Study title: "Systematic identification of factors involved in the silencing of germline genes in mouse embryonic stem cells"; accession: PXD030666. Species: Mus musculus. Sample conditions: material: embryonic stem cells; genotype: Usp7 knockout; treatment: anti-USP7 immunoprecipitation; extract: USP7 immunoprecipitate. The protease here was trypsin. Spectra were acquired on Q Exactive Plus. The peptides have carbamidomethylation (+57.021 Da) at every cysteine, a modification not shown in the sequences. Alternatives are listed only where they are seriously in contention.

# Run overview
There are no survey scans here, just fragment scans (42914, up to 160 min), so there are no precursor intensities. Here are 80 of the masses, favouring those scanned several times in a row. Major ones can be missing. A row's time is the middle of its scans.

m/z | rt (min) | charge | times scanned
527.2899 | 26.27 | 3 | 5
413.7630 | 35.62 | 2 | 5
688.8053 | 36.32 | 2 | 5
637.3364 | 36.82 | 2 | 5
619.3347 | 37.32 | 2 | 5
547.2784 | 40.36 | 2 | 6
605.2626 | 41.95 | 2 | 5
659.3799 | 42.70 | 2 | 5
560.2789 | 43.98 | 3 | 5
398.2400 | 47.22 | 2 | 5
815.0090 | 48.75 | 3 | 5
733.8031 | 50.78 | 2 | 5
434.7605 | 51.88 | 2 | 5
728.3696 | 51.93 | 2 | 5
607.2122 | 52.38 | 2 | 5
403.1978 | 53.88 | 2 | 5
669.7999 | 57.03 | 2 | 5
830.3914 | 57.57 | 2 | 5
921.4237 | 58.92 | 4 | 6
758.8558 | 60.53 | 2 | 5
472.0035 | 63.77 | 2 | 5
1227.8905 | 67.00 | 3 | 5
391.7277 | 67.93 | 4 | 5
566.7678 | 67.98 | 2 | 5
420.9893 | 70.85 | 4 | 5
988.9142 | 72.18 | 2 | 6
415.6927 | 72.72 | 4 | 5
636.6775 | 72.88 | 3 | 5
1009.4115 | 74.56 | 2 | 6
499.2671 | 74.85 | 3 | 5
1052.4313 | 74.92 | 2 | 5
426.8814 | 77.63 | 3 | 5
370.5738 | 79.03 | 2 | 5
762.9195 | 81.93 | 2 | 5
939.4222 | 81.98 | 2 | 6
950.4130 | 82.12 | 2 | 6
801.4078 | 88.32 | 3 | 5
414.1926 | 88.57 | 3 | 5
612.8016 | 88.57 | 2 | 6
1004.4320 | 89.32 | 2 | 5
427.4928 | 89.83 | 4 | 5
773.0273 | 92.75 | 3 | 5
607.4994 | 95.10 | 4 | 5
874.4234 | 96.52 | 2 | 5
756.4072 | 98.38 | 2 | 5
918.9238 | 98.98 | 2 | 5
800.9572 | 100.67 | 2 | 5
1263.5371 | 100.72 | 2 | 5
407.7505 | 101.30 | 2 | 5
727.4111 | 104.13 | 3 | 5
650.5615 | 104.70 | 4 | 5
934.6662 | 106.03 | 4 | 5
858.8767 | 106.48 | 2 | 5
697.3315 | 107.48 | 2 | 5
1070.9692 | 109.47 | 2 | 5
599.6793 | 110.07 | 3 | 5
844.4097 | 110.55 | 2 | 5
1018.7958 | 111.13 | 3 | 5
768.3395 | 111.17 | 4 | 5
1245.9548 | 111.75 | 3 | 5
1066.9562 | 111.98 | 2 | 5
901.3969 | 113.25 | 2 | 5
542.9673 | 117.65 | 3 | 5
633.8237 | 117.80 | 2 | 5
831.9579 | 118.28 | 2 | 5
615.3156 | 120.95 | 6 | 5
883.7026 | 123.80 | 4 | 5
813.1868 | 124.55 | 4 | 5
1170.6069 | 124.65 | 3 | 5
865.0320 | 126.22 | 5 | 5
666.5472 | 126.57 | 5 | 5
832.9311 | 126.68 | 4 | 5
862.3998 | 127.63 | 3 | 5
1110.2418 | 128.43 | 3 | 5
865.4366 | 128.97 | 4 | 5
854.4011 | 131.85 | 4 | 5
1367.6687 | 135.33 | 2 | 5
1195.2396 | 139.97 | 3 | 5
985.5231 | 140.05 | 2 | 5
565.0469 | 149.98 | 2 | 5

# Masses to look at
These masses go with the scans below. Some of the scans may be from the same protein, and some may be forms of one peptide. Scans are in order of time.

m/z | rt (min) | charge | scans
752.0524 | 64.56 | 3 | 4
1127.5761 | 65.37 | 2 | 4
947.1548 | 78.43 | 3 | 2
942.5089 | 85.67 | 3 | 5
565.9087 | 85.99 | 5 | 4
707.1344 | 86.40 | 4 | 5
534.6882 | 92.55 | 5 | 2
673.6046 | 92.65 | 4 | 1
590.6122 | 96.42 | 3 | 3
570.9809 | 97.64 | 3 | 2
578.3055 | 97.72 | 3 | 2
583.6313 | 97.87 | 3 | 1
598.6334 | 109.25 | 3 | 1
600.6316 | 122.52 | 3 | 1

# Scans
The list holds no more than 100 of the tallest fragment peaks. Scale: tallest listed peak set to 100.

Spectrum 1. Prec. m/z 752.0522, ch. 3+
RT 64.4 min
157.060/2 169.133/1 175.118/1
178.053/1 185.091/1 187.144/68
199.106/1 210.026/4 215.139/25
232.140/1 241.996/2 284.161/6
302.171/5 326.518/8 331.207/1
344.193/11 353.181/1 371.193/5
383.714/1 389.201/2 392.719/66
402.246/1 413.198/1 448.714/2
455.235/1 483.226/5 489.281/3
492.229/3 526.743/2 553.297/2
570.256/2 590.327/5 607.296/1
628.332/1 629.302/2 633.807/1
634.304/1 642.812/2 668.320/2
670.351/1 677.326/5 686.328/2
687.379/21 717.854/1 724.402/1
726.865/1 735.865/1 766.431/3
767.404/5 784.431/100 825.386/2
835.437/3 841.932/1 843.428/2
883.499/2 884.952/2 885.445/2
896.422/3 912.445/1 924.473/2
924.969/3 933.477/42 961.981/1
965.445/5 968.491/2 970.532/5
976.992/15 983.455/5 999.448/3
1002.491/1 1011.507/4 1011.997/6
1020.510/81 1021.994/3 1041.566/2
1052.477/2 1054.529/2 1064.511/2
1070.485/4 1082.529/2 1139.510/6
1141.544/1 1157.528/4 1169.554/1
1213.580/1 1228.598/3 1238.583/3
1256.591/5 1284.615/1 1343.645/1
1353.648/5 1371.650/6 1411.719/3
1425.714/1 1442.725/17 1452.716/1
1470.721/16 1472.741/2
Annotation: 175.118 = y(1), 232.140 = y(2), 331.207 = y(3), 402.246 = y(4), 489.281 = y(5), 590.327 = y(6), 687.379 = y(7), 344.193 = y(7)²⁺, 784.431 = y(8), 392.719 = y(8)²⁺, 883.499 = y(9), 970.532 = y(10), 1041.566 = y(11), 1411.719 = y(15), 884.952 = y(18)²⁺, 933.477 = y(19)²⁺, 976.992 = y(20)²⁺, 1020.510 = y(21)²⁺, 215.139 = b(2), 302.171 = b(3), 389.201 = b(4), 843.428 = b(8), 1213.580 = b(12), 607.296 = b(12)²⁺, 1284.615 = b(13), 642.812 = b(13)²⁺, 1371.650 = b(14), 686.328 = b(14)²⁺, 1470.721 = b(15), 735.865 = b(15)²⁺, 670.351 = y(7)-NH3, 767.404 = y(8)-NH3, 383.714 = y(8)-H2O²⁺, 924.473 = y(19)-H2O²⁺, 924.969 = y(19)-NH3²⁺, 1011.507 = y(21)-H2O²⁺, 284.161 = b(3)-H2O, 371.193 = b(4)-H2O, 633.807 = b(13)-H2O²⁺, 634.304 = b(13)-NH3²⁺, 1353.648 = b(14)-H2O, 677.326 = b(14)-H2O²⁺, 1452.716 = b(15)-H2O, 726.865 = b(15)-H2O²⁺, 187.144 = a(2), 1442.725 = a(15), 185.091 = SP internal, 199.106 = PT internal, 455.235 = PSNR internal, 553.297 = PPTSAV internal
Assignment: TLSSPSNRPSGEASVPPTSAVGR - 99%
Source protein: a variant or close relative of Ataxin-2-like protein (Atxn2l, Q7TQH0)

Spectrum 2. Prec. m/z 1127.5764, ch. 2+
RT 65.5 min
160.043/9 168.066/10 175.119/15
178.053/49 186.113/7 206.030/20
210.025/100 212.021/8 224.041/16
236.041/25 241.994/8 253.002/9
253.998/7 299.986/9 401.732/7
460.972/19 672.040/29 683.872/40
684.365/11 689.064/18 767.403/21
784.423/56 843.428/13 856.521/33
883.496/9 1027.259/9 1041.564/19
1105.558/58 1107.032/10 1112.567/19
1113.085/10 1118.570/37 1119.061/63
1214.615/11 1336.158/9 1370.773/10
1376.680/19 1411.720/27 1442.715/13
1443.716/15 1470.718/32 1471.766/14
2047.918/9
The same neutral mass as scan 1, in a different charge state. Shared peaks include that scan's b(8), b(15), y(1), y(8), y(9), y(11) and y(15).
Annotation: 175.119 = y(1), 784.423 = y(8), 883.496 = y(9), 1041.564 = y(11), 1411.720 = y(15), 843.428 = b(8), 1470.718 = b(15), 767.403 = y(8)-NH3, 1442.715 = a(15), 1118.570 = parent-H2O²⁺, 1119.061 = parent-NH3²⁺, 1443.716 = a(15) isotope
Assignment: TLSSPSNRPSGEASVPPTSAVGR - 60%
Source protein: a variant or close relative of Ataxin-2-like protein (Atxn2l, Q7TQH0), if the peptide is right

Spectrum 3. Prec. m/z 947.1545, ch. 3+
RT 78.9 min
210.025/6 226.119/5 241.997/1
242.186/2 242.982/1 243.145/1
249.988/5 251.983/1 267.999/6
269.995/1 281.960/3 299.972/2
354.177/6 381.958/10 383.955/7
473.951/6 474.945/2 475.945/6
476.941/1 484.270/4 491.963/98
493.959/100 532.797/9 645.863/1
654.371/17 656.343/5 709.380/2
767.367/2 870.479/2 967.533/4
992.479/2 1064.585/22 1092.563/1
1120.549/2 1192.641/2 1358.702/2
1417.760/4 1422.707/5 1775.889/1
Annotation: 870.479 = y(8), 967.533 = y(9), 484.270 = y(9)²⁺, 1064.585 = y(10), 532.797 = y(10)²⁺, 1192.641 = y(11), 1417.760 = y(13), 709.380 = y(13)²⁺, 1092.563 = y(20)²⁺, 656.343 = b(5), 1422.707 = b(12), 1775.889 = b(15), 1358.702 = b(12)-CH4SO
Assignment: [Acetyl]-M[Oxidation]LKPQPPQQTSQPQQPPPTQQAVAR - 90%
Source protein: Ataxin-2-like protein (Atxn2l, Q7TQH0)

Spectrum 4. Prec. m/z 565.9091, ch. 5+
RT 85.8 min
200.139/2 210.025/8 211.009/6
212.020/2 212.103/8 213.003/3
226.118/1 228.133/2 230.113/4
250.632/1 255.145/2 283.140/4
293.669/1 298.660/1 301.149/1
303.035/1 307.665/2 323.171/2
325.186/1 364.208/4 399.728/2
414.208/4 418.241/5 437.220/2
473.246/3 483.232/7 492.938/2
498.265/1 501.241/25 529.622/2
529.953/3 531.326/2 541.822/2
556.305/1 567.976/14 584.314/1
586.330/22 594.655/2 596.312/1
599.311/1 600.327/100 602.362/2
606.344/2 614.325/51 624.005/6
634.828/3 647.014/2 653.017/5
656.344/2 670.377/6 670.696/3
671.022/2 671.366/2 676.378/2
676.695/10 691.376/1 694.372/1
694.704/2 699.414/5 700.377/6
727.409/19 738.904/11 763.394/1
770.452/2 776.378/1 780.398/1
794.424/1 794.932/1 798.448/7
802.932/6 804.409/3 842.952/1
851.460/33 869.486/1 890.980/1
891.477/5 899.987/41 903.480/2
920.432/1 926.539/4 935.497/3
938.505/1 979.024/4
Annotation: 418.241 = y(4), 531.326 = y(5), 602.362 = y(6), 926.539 = y(10), 541.822 = y(11)²⁺, 606.344 = y(12)²⁺, 670.377 = y(13)²⁺, 738.904 = y(14)²⁺, 492.938 = y(14)³⁺, 802.932 = y(15)²⁺, 851.460 = y(16)²⁺, 567.976 = y(16)³⁺, 899.987 = y(17)²⁺, 600.327 = y(17)³⁺, 935.497 = y(18)²⁺, 624.005 = y(18)³⁺, 979.024 = y(19)²⁺, 653.017 = y(19)³⁺, 676.695 = y(20)³⁺, 700.377 = y(21)³⁺, 414.208 = b(4), 501.241 = b(5), 614.325 = b(6), 307.665 = b(6)²⁺, 727.409 = b(7), 364.208 = b(7)²⁺, 798.448 = b(8), 399.728 = b(8)²⁺, 869.486 = b(9), 794.424 = y(15)-NH3²⁺, 842.952 = y(16)-NH3²⁺, 890.980 = y(17)-H2O²⁺, 891.477 = y(17)-NH3²⁺, 483.232 = b(5)-H2O, 596.312 = b(6)-H2O, 298.660 = b(6)-H2O²⁺, 938.505 = b(10)-H2O, 473.246 = a(5), 586.330 = a(6), 699.414 = a(7), 770.452 = a(8), 212.103 = AAS-H2O internal, 226.118 = PQ internal, 228.133 = GAV internal, 230.113 = AAS internal, 301.149 = AASA internal, 323.171 = PPQ internal, 325.186 = PGAV internal, 776.378 = PQHQER internal, 794.932 = y(15)-NH3²⁺ isotope
Assignment: RGAESILAASAPPQHQERPGAVAIGSVR - 99%
Source protein: Ataxin-2-like protein (Atxn2l, Q7TQH0)

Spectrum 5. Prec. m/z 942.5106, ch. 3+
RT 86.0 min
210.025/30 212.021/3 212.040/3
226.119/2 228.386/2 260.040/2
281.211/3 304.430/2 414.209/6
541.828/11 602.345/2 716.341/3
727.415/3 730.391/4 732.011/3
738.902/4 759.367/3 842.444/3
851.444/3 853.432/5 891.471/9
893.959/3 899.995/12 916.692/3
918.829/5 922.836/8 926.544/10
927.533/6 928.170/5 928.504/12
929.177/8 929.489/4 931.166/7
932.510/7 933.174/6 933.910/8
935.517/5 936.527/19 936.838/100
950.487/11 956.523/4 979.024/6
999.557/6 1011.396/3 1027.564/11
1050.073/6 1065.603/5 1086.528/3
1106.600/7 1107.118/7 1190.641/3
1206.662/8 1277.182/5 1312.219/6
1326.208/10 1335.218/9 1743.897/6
The same neutral mass as scan 4, at another charge and at about the same time. Recurring here: scan 4's b(4), b(7), y(10), y(11)²⁺, y(14)²⁺, y(17)²⁺, y(18)²⁺ and y(19)²⁺.
Annotation: 926.544 = y(10), 541.828 = y(11)²⁺, 738.902 = y(14)²⁺, 899.995 = y(17)²⁺, 935.517 = y(18)²⁺, 979.024 = y(19)²⁺, 1050.073 = y(21)²⁺, 1106.600 = y(22)²⁺, 1206.662 = y(24)²⁺, 1335.218 = y(27)²⁺, 414.209 = b(4), 727.415 = b(7), 956.523 = b(10), 1027.564 = b(11), 1743.897 = b(17), 950.487 = b(18)²⁺, 1326.208 = b(27)²⁺, 1065.603 = y(11)-NH3, 730.391 = y(14)-NH3²⁺, 842.444 = y(16)-H2O²⁺, 891.471 = y(17)-NH3²⁺, 999.557 = a(11), 936.527 = parent-H2O³⁺, 936.838 = parent-NH3³⁺, 226.119 = PQ internal
Assignment: RGAESILAASAPPQHQERPGAVAIGSVR - 90%
Source protein: Ataxin-2-like protein (Atxn2l, Q7TQH0)

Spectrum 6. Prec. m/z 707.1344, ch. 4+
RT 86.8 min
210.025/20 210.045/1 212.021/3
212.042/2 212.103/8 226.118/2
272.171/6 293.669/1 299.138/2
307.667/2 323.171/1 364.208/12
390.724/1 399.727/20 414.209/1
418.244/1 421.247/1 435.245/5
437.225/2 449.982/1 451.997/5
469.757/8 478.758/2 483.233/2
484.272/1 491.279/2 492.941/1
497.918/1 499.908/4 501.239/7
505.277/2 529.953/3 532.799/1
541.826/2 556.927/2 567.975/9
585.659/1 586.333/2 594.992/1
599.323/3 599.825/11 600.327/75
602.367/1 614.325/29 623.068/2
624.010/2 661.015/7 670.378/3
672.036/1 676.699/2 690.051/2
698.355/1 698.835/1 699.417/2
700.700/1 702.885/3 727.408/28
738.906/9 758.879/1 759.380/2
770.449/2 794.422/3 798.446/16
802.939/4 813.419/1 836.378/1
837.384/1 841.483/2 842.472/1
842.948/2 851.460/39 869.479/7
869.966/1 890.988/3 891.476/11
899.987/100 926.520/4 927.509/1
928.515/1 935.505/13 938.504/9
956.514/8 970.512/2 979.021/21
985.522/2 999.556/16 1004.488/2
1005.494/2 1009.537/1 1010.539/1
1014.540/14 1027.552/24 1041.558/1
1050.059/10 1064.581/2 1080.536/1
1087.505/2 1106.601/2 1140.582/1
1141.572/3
Same neutral mass as scan 4, at another charge. Recurring here: scan 4's y(16)²⁺, y(16)³⁺, y(17)²⁺, y(17)³⁺, y(18)²⁺, y(18)³⁺, y(19)²⁺ and y(20)³⁺.
Annotation: 418.244 = y(4), 602.367 = y(6), 541.826 = y(11)²⁺, 670.378 = y(13)²⁺, 738.906 = y(14)²⁺, 492.941 = y(14)³⁺, 802.939 = y(15)²⁺, 851.460 = y(16)²⁺, 567.975 = y(16)³⁺, 899.987 = y(17)²⁺, 600.327 = y(17)³⁺, 935.505 = y(18)²⁺, 624.010 = y(18)³⁺, 979.021 = y(19)²⁺, 1014.540 = y(20)²⁺, 676.699 = y(20)³⁺, 1050.059 = y(21)²⁺, 1106.601 = y(22)²⁺, 414.209 = b(4), 501.239 = b(5), 614.325 = b(6), 307.667 = b(6)²⁺, 727.408 = b(7), 364.208 = b(7)²⁺, 798.446 = b(8), 399.727 = b(8)²⁺, 869.479 = b(9), 435.245 = b(9)²⁺, 956.514 = b(10), 478.758 = b(10)²⁺, 1027.552 = b(11), 794.422 = y(15)-NH3²⁺, 842.948 = y(16)-NH3²⁺, 890.988 = y(17)-H2O²⁺, 891.476 = y(17)-NH3²⁺, 970.512 = y(19)-NH3²⁺, 483.233 = b(5)-H2O, 390.724 = b(8)-H2O²⁺, 938.504 = b(10)-H2O, 469.757 = b(10)-H2O²⁺, 1009.537 = b(11)-H2O, 505.277 = b(11)-H2O²⁺, 586.333 = a(6), 699.417 = a(7), 770.449 = a(8), 841.483 = a(9), 928.515 = a(10), 999.556 = a(11), 226.118 = PQ internal, 323.171 = PPQ internal, 1010.539 = b(11)-H2O isotope
Assignment: RGAESILAASAPPQHQERPGAVAIGSVR - 99%
Source protein: Ataxin-2-like protein (Atxn2l, Q7TQH0)

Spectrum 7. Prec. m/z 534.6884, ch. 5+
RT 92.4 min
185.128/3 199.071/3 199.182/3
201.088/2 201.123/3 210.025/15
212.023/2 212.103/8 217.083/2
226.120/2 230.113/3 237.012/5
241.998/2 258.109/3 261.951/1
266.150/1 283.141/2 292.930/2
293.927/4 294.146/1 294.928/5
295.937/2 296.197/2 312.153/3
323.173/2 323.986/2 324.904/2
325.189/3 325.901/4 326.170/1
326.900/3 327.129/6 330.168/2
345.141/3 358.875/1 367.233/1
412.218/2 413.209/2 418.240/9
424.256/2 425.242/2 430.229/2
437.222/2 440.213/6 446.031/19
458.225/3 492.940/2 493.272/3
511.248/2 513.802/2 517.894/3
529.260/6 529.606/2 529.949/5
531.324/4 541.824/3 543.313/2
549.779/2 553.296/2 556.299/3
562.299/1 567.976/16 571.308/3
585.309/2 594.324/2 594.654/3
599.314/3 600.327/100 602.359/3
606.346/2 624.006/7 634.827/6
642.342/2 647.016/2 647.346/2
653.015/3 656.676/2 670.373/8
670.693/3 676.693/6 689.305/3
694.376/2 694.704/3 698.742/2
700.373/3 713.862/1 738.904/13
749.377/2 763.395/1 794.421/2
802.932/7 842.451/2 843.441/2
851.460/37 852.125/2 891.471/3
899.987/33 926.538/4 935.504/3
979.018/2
Compared with scan 6, the neutral mass is about 156.10 Da lighter. The peaks in common include that scan's y(16)²⁺, y(16)³⁺, y(17)²⁺, y(17)³⁺, y(18)²⁺, y(18)³⁺, y(19)²⁺ and y(20)³⁺. Moved by the same mass: scan 6's b(4) to 258.109 (b(3) here), b(5) to 345.141 (b(4) here), b(6) to 458.225 (b(5) here), b(7) to 571.308 (b(6) here), b(8) to 642.342 (b(7) here).
Annotation: 418.240 = y(4), 531.324 = y(5), 602.359 = y(6), 926.538 = y(10), 541.824 = y(11)²⁺, 606.346 = y(12)²⁺, 670.373 = y(13)²⁺, 738.904 = y(14)²⁺, 492.940 = y(14)³⁺, 802.932 = y(15)²⁺, 851.460 = y(16)²⁺, 567.976 = y(16)³⁺, 899.987 = y(17)²⁺, 600.327 = y(17)³⁺, 935.504 = y(18)²⁺, 624.006 = y(18)³⁺, 979.018 = y(19)²⁺, 653.015 = y(19)³⁺, 676.693 = y(20)³⁺, 700.373 = y(21)³⁺, 258.109 = b(3), 345.141 = b(4), 458.225 = b(5), 571.308 = b(6), 642.342 = b(7), 794.421 = y(15)-NH3²⁺, 842.451 = y(16)-H2O²⁺, 891.471 = y(17)-NH3²⁺, 327.129 = b(4)-H2O, 440.213 = b(5)-H2O, 553.296 = b(6)-H2O, 230.113 = a(3), 430.229 = a(5), 543.313 = a(6), 185.128 = LA internal, 199.071 = ES-H2O internal, 201.088 = AE internal, 201.123 = SI internal, 217.083 = ES internal, 226.120 = PQ internal, 266.150 = APP internal, 312.153 = ESI-H2O internal, 323.173 = PPQ internal, 325.189 = PGAV internal, 330.168 = ESI internal, 493.272 = y(14)³⁺ isotope
Assignment: GAESILAASAPPQHQERPGAVAIGSVR - 99%
Source protein: Ataxin-2-like protein (Atxn2l, Q7TQH0)

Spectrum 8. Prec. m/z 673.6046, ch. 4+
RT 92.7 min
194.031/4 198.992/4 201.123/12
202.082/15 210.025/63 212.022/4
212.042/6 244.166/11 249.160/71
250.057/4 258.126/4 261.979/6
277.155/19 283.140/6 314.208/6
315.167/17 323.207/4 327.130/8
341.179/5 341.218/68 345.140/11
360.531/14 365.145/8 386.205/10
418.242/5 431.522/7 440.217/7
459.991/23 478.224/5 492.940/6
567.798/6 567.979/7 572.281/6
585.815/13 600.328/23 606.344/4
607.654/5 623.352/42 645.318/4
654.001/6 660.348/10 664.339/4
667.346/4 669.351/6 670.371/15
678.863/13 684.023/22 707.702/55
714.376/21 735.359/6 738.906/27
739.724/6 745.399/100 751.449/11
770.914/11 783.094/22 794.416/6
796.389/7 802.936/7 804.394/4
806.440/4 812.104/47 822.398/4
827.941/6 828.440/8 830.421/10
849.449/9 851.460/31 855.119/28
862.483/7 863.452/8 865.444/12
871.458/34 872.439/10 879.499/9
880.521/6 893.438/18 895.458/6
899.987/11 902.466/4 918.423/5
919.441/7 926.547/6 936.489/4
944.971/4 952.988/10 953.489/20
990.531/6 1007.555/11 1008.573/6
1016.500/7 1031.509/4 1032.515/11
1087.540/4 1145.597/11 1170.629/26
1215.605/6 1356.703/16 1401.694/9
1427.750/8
Annotation: nothing assigned
Assignment: no reliable match

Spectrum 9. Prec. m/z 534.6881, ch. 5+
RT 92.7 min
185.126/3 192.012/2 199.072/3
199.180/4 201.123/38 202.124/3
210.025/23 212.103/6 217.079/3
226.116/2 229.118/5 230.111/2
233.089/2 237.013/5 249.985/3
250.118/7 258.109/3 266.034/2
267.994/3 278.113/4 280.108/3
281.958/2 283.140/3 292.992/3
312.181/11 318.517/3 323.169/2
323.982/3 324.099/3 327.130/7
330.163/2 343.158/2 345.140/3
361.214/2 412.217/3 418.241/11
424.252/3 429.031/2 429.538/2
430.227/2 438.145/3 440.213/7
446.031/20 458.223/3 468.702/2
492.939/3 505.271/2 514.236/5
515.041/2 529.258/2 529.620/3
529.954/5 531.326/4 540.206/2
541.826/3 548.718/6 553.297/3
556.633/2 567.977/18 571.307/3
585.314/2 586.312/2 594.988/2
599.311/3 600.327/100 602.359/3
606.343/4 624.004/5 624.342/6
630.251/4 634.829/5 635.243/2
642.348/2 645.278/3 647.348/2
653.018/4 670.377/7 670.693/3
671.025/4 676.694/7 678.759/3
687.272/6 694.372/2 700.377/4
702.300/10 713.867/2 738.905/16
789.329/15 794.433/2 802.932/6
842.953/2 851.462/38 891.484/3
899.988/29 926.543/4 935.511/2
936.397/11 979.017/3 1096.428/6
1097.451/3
The same precursor as scan 7 and at about the same time. The peaks in common include scan 7's y(17)²⁺, y(17)³⁺, y(18)²⁺, y(18)³⁺, y(19)²⁺, y(19)³⁺, y(20)³⁺ and y(21)³⁺.
Annotation: 361.214 = y(3), 418.241 = y(4), 531.326 = y(5), 602.359 = y(6), 926.543 = y(10), 541.826 = y(11)²⁺, 606.343 = y(12)²⁺, 670.377 = y(13)²⁺, 738.905 = y(14)²⁺, 492.939 = y(14)³⁺, 802.932 = y(15)²⁺, 851.462 = y(16)²⁺, 567.977 = y(16)³⁺, 899.988 = y(17)²⁺, 600.327 = y(17)³⁺, 935.511 = y(18)²⁺, 624.004 = y(18)³⁺, 979.017 = y(19)²⁺, 653.018 = y(19)³⁺, 676.694 = y(20)³⁺, 700.377 = y(21)³⁺, 258.109 = b(3), 345.140 = b(4), 458.223 = b(5), 571.307 = b(6), 642.348 = b(7), 794.433 = y(15)-NH3²⁺, 842.953 = y(16)-NH3²⁺, 891.484 = y(17)-NH3²⁺, 327.130 = b(4)-H2O, 440.213 = b(5)-H2O, 553.297 = b(6)-H2O, 624.342 = b(7)-H2O, 230.111 = a(3), 430.227 = a(5), 201.123 = SI internal, 323.169 = PPQ internal, 330.163 = ESI internal
Assignment: GAESILAASAPPQHQERPGAVAIGSVR - 99%
Source protein: Ataxin-2-like protein (Atxn2l, Q7TQH0)

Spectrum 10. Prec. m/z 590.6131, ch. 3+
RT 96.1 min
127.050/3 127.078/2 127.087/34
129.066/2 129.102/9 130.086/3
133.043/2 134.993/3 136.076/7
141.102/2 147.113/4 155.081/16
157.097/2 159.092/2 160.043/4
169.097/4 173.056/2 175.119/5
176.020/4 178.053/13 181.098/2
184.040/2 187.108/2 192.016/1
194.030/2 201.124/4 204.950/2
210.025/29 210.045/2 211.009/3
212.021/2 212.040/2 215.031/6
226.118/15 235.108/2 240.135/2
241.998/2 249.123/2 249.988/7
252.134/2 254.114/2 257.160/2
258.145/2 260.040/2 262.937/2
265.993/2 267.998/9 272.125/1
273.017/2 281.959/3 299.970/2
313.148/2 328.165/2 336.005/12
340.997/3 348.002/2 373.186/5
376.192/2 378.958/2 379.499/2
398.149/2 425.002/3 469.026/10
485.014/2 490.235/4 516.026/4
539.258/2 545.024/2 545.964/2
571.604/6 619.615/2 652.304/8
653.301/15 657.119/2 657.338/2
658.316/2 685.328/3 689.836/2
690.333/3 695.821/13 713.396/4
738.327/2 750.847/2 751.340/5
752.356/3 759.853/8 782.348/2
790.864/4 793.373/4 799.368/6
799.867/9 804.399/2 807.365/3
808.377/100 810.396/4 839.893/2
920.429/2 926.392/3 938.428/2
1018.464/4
Annotation: nothing assigned
Assignment: unassigned

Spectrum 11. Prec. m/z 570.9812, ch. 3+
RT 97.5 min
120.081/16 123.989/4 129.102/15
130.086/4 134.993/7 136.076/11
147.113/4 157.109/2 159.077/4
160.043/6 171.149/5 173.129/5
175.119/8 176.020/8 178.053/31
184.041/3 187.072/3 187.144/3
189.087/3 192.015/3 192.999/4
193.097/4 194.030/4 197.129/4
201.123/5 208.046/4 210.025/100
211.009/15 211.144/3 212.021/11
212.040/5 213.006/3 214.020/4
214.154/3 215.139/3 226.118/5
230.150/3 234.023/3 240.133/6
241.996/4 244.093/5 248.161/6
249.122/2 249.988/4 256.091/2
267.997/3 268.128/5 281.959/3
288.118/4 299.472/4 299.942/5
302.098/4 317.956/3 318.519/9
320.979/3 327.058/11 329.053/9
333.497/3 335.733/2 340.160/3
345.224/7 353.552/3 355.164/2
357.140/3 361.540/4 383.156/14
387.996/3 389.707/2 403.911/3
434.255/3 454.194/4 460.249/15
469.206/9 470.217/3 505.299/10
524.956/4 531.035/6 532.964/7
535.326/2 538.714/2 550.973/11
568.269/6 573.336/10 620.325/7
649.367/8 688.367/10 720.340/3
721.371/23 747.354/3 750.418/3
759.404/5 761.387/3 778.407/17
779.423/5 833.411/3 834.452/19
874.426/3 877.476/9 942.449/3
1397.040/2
Annotation: 147.113 = y(1), 248.161 = y(2), 434.255 = y(4), 505.299 = y(5), 620.325 = y(6), 721.371 = y(7), 834.452 = y(8), 211.144 = b(2), 535.326 = b(5), 649.367 = b(6), 778.407 = b(7), 877.476 = b(8), 129.102 = y(1)-H2O, 130.086 = y(1)-NH3, 230.150 = y(2)-H2O, 761.387 = b(7)-NH3, 750.418 = a(7)
Assignment: LPVPQNEVITDASVTK - 99%
Source protein: Echinoderm microtubule-associated protein-like 4 (Eml4, Q3UMY5)

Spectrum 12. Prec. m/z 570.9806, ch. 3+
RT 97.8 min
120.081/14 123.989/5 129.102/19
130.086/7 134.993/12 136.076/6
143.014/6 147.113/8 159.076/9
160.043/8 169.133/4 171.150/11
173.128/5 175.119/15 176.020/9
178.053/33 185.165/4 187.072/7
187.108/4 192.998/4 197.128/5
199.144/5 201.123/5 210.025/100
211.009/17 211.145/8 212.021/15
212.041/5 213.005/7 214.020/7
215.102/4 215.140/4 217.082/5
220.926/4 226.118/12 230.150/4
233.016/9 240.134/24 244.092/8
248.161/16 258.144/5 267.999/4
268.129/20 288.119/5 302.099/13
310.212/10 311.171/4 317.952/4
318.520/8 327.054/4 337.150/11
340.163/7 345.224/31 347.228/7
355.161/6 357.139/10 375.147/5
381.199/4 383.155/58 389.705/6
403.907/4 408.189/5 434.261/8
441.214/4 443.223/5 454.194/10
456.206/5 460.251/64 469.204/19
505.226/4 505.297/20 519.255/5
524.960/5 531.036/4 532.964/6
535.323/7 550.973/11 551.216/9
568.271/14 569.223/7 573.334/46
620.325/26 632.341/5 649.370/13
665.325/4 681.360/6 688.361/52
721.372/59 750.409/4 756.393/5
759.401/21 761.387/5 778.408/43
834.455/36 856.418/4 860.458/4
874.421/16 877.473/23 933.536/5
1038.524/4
Same precursor as scan 11 and at about the same time. Recurring here: scan 11's b(8), y(1), y(2), y(4), y(5), y(6), y(7) and y(8).
Annotation: 147.113 = y(1), 248.161 = y(2), 347.228 = y(3), 434.261 = y(4), 505.297 = y(5), 620.325 = y(6), 721.372 = y(7), 834.455 = y(8), 211.145 = b(2), 310.212 = b(3), 535.323 = b(5), 649.370 = b(6), 778.408 = b(7), 877.473 = b(8), 129.102 = y(1)-H2O, 130.086 = y(1)-NH3, 230.150 = y(2)-H2O, 632.341 = b(6)-NH3, 761.387 = b(7)-NH3, 860.458 = b(8)-NH3, 750.409 = a(7), 240.134 = ASV-H2O internal, 258.144 = ASV internal, 288.119 = TDA internal, 340.163 = PQN internal, 375.147 = TDAS internal, 469.204 = PQNE internal, 568.271 = PQNEV internal, 665.325 = PVPQNE internal, 681.360 = PQNEVI internal
Assignment: LPVPQNEVITDASVTK - 99%
Source protein: Echinoderm microtubule-associated protein-like 4 (Eml4, Q3UMY5)

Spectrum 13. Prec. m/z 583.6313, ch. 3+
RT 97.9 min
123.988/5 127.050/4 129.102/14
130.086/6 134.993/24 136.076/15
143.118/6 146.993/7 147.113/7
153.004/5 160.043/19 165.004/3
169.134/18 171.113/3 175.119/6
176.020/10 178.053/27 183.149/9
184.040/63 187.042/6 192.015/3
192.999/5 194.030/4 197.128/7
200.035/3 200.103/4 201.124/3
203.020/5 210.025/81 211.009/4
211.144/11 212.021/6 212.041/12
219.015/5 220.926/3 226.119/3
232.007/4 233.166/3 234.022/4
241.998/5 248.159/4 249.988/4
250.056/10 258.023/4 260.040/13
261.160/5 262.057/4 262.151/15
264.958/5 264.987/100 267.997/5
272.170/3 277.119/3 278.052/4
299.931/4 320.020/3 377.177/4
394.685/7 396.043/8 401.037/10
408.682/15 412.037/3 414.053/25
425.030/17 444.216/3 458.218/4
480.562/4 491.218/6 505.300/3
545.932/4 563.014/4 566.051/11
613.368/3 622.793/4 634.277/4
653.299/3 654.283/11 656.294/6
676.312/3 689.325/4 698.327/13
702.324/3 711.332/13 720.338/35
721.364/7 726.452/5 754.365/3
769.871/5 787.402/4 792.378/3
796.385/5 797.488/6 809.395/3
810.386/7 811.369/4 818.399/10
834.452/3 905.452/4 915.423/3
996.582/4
Annotation: 147.113 = y(1), 248.159 = y(2), 505.300 = y(5), 834.452 = y(8), 720.338 = y(13)²⁺, 480.562 = y(13)³⁺, 769.871 = y(14)²⁺, 818.399 = y(15)²⁺, 545.932 = y(15)³⁺, 211.144 = b(2), 915.423 = b(8), 129.102 = y(1)-H2O, 130.086 = y(1)-NH3, 711.332 = y(13)-H2O²⁺, 809.395 = y(15)-H2O²⁺, 183.149 = a(2)
Assignment: LPVPQNEVITDASVTK, carrying a calcium ion in place of two protons (+37.947 Da) at an undetermined site - 40%
Source protein: Echinoderm microtubule-associated protein-like 4 (Eml4, Q3UMY5), if the peptide is right

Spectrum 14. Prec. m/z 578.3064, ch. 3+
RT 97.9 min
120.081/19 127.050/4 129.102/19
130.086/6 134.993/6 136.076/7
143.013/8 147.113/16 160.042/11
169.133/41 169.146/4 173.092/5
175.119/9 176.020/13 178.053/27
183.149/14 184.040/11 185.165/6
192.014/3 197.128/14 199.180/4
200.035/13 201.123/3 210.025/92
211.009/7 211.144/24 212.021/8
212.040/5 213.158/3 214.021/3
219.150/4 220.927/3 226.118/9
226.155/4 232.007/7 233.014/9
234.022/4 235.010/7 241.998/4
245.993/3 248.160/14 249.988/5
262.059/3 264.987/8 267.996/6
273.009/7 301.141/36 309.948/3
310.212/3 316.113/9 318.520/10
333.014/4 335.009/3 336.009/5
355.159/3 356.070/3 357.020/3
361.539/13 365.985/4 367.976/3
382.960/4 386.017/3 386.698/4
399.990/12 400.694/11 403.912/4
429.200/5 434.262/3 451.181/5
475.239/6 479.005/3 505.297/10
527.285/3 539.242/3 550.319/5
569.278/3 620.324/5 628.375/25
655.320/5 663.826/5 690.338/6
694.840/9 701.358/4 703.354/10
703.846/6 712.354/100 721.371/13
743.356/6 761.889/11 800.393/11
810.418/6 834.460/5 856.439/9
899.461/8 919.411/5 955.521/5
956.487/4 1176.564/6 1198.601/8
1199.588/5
Compared with scan 11, the neutral mass is about 21.98 Da heavier. The peaks in common include that scan's b(2), y(1), y(2), y(4), y(5), y(6), y(7) and y(8). Moved by the same mass: that scan's b(7) to 800.393, b(8) to 899.461.
Annotation: 147.113 = y(1), 248.160 = y(2), 434.262 = y(4), 505.297 = y(5), 620.324 = y(6), 721.371 = y(7), 834.460 = y(8), 1198.601 = y(11), 663.826 = y(12)²⁺, 712.354 = y(13)²⁺, 475.239 = y(13)³⁺, 761.889 = y(14)²⁺, 810.418 = y(15)²⁺, 211.144 = b(2), 310.212 = b(3), 800.393 = b(7), 899.461 = b(8), 129.102 = y(1)-H2O, 130.086 = y(1)-NH3, 703.354 = y(7)-H2O, 655.320 = y(12)-NH3²⁺, 703.846 = y(13)-NH3²⁺, 183.149 = a(2)
Assignment: LPVPQNEVITDASVTK with a sodium ion in place of a proton (+21.982 Da) (unlocalised) - 90%
Source protein: Echinoderm microtubule-associated protein-like 4 (Eml4, Q3UMY5)

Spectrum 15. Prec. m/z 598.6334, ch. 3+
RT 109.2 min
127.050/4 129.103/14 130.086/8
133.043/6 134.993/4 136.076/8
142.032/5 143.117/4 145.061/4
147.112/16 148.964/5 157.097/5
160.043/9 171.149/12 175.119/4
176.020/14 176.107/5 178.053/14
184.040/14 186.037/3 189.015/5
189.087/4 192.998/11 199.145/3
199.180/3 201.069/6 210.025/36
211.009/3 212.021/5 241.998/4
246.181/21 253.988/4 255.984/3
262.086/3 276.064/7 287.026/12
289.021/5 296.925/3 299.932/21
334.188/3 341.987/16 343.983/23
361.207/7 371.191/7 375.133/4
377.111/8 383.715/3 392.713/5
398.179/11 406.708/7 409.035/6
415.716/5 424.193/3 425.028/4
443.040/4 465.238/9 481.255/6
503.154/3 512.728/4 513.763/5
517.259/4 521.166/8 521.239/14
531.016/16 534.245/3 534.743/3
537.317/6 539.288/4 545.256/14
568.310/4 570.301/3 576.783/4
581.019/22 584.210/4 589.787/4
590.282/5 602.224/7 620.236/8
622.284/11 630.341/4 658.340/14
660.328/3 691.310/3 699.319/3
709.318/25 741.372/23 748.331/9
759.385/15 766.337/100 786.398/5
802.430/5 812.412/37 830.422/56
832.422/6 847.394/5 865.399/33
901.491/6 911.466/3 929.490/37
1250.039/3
Annotation: 147.112 = y(1), 246.181 = y(2), 361.207 = y(3), 521.239 = y(4), 622.284 = y(5), 709.318 = y(6), 766.337 = y(7), 865.399 = y(8), 398.179 = b(3), 545.256 = b(4), 658.340 = b(5), 759.385 = b(6), 830.422 = b(7), 415.716 = b(7)²⁺, 929.490 = b(8), 129.103 = y(1)-H2O, 130.086 = y(1)-NH3, 691.310 = y(6)-H2O, 748.331 = y(7)-H2O, 847.394 = y(8)-H2O, 334.188 = b(3)-CH4SO, 481.255 = b(4)-CH4SO, 741.372 = b(6)-H2O, 371.191 = b(6)-H2O²⁺, 812.412 = b(7)-H2O, 406.708 = b(7)-H2O²⁺, 517.259 = a(4), 630.341 = a(5), 802.430 = a(7), 901.491 = a(8), 127.050 = GS-H2O internal, 145.061 = GS internal, 157.097 = VG internal, 171.149 = VV-CO internal, 189.087 = ST internal, 199.145 = VV internal, 262.086 = TC internal, 276.064 = CD internal, 375.133 = CDV internal, 377.111 = TCD internal, 133.043 = imm(C(cam))
Assignment: M[Oxidation]LHFLTAVVGSTCDVK - 98%
Source protein: Ataxin-2-like protein (Atxn2l, Q7TQH0)

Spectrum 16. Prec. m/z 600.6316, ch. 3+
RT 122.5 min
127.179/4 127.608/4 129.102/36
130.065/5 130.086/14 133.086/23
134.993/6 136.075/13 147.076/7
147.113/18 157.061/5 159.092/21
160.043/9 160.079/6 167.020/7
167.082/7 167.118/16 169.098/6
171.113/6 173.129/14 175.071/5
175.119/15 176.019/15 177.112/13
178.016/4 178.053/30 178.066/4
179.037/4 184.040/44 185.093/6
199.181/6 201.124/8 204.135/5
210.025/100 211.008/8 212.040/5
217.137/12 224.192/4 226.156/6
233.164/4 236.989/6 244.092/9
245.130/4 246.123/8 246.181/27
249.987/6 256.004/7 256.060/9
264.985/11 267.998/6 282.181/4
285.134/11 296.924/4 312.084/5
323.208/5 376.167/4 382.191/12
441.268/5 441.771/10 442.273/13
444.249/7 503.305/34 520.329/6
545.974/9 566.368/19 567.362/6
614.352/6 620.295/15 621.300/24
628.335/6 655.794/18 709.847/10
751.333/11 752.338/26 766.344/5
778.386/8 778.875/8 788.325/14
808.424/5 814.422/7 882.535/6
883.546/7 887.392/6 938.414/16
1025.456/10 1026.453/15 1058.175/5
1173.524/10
Annotation: 147.113 = y(1), 246.181 = y(2), 788.325 = y(7), 887.392 = y(8), 709.847 = y(13)²⁺, 778.386 = y(14)²⁺, 245.130 = b(2), 382.191 = b(3), 814.422 = b(7), 129.102 = y(1)-H2O, 130.086 = y(1)-NH3, 217.137 = a(2)
Assignment: MLHFLTAVVGSTCDVK + a sodium ion in place of a proton (+21.982 Da) (site open) - 40%
Source protein: Ataxin-2-like protein (Atxn2l, Q7TQH0), if the peptide is right

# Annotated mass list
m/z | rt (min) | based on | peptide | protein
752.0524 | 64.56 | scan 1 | TLSSPSNRPSGEASVPPTSAVGR | a variant or close relative of Atxn2l
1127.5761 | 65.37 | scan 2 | TLSSPSNRPSGEASVPPTSAVGR (uncertain) | a variant or close relative of Atxn2l, if the peptide is right
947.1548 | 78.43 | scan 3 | [Acetyl]-M[Oxidation]LKPQPPQQTSQPQQPPPTQQAVAR | Atxn2l
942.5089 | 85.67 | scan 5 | RGAESILAASAPPQHQERPGAVAIGSVR | Atxn2l
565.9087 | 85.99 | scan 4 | RGAESILAASAPPQHQERPGAVAIGSVR | Atxn2l
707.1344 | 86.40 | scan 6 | RGAESILAASAPPQHQERPGAVAIGSVR | Atxn2l
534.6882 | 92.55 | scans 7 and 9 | GAESILAASAPPQHQERPGAVAIGSVR | Atxn2l
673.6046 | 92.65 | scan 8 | unknown | -
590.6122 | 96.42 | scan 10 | unknown | -
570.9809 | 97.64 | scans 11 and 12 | LPVPQNEVITDASVTK | Eml4
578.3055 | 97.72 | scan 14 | LPVPQNEVITDASVTK with a sodium ion in place of a proton (+21.982 Da) (unlocalised) | Eml4
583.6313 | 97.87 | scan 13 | LPVPQNEVITDASVTK + a calcium ion in place of two protons (+37.947 Da) (site open) (only a guess) | Eml4, if the peptide is right
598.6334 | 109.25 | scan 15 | M[Oxidation]LHFLTAVVGSTCDVK | Atxn2l
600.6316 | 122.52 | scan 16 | MLHFLTAVVGSTCDVK, carrying a sodium ion in place of a proton (+21.982 Da) at an undetermined site (only a guess) | Atxn2l, if the peptide is right

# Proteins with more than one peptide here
- Scans 1, 3, 4, 5, 6, 7, 9 and 15: 5 peptides of Ataxin-2-like protein (Atxn2l, Q7TQH0) or of its close relatives. Scans 2 and 16 may belong here too.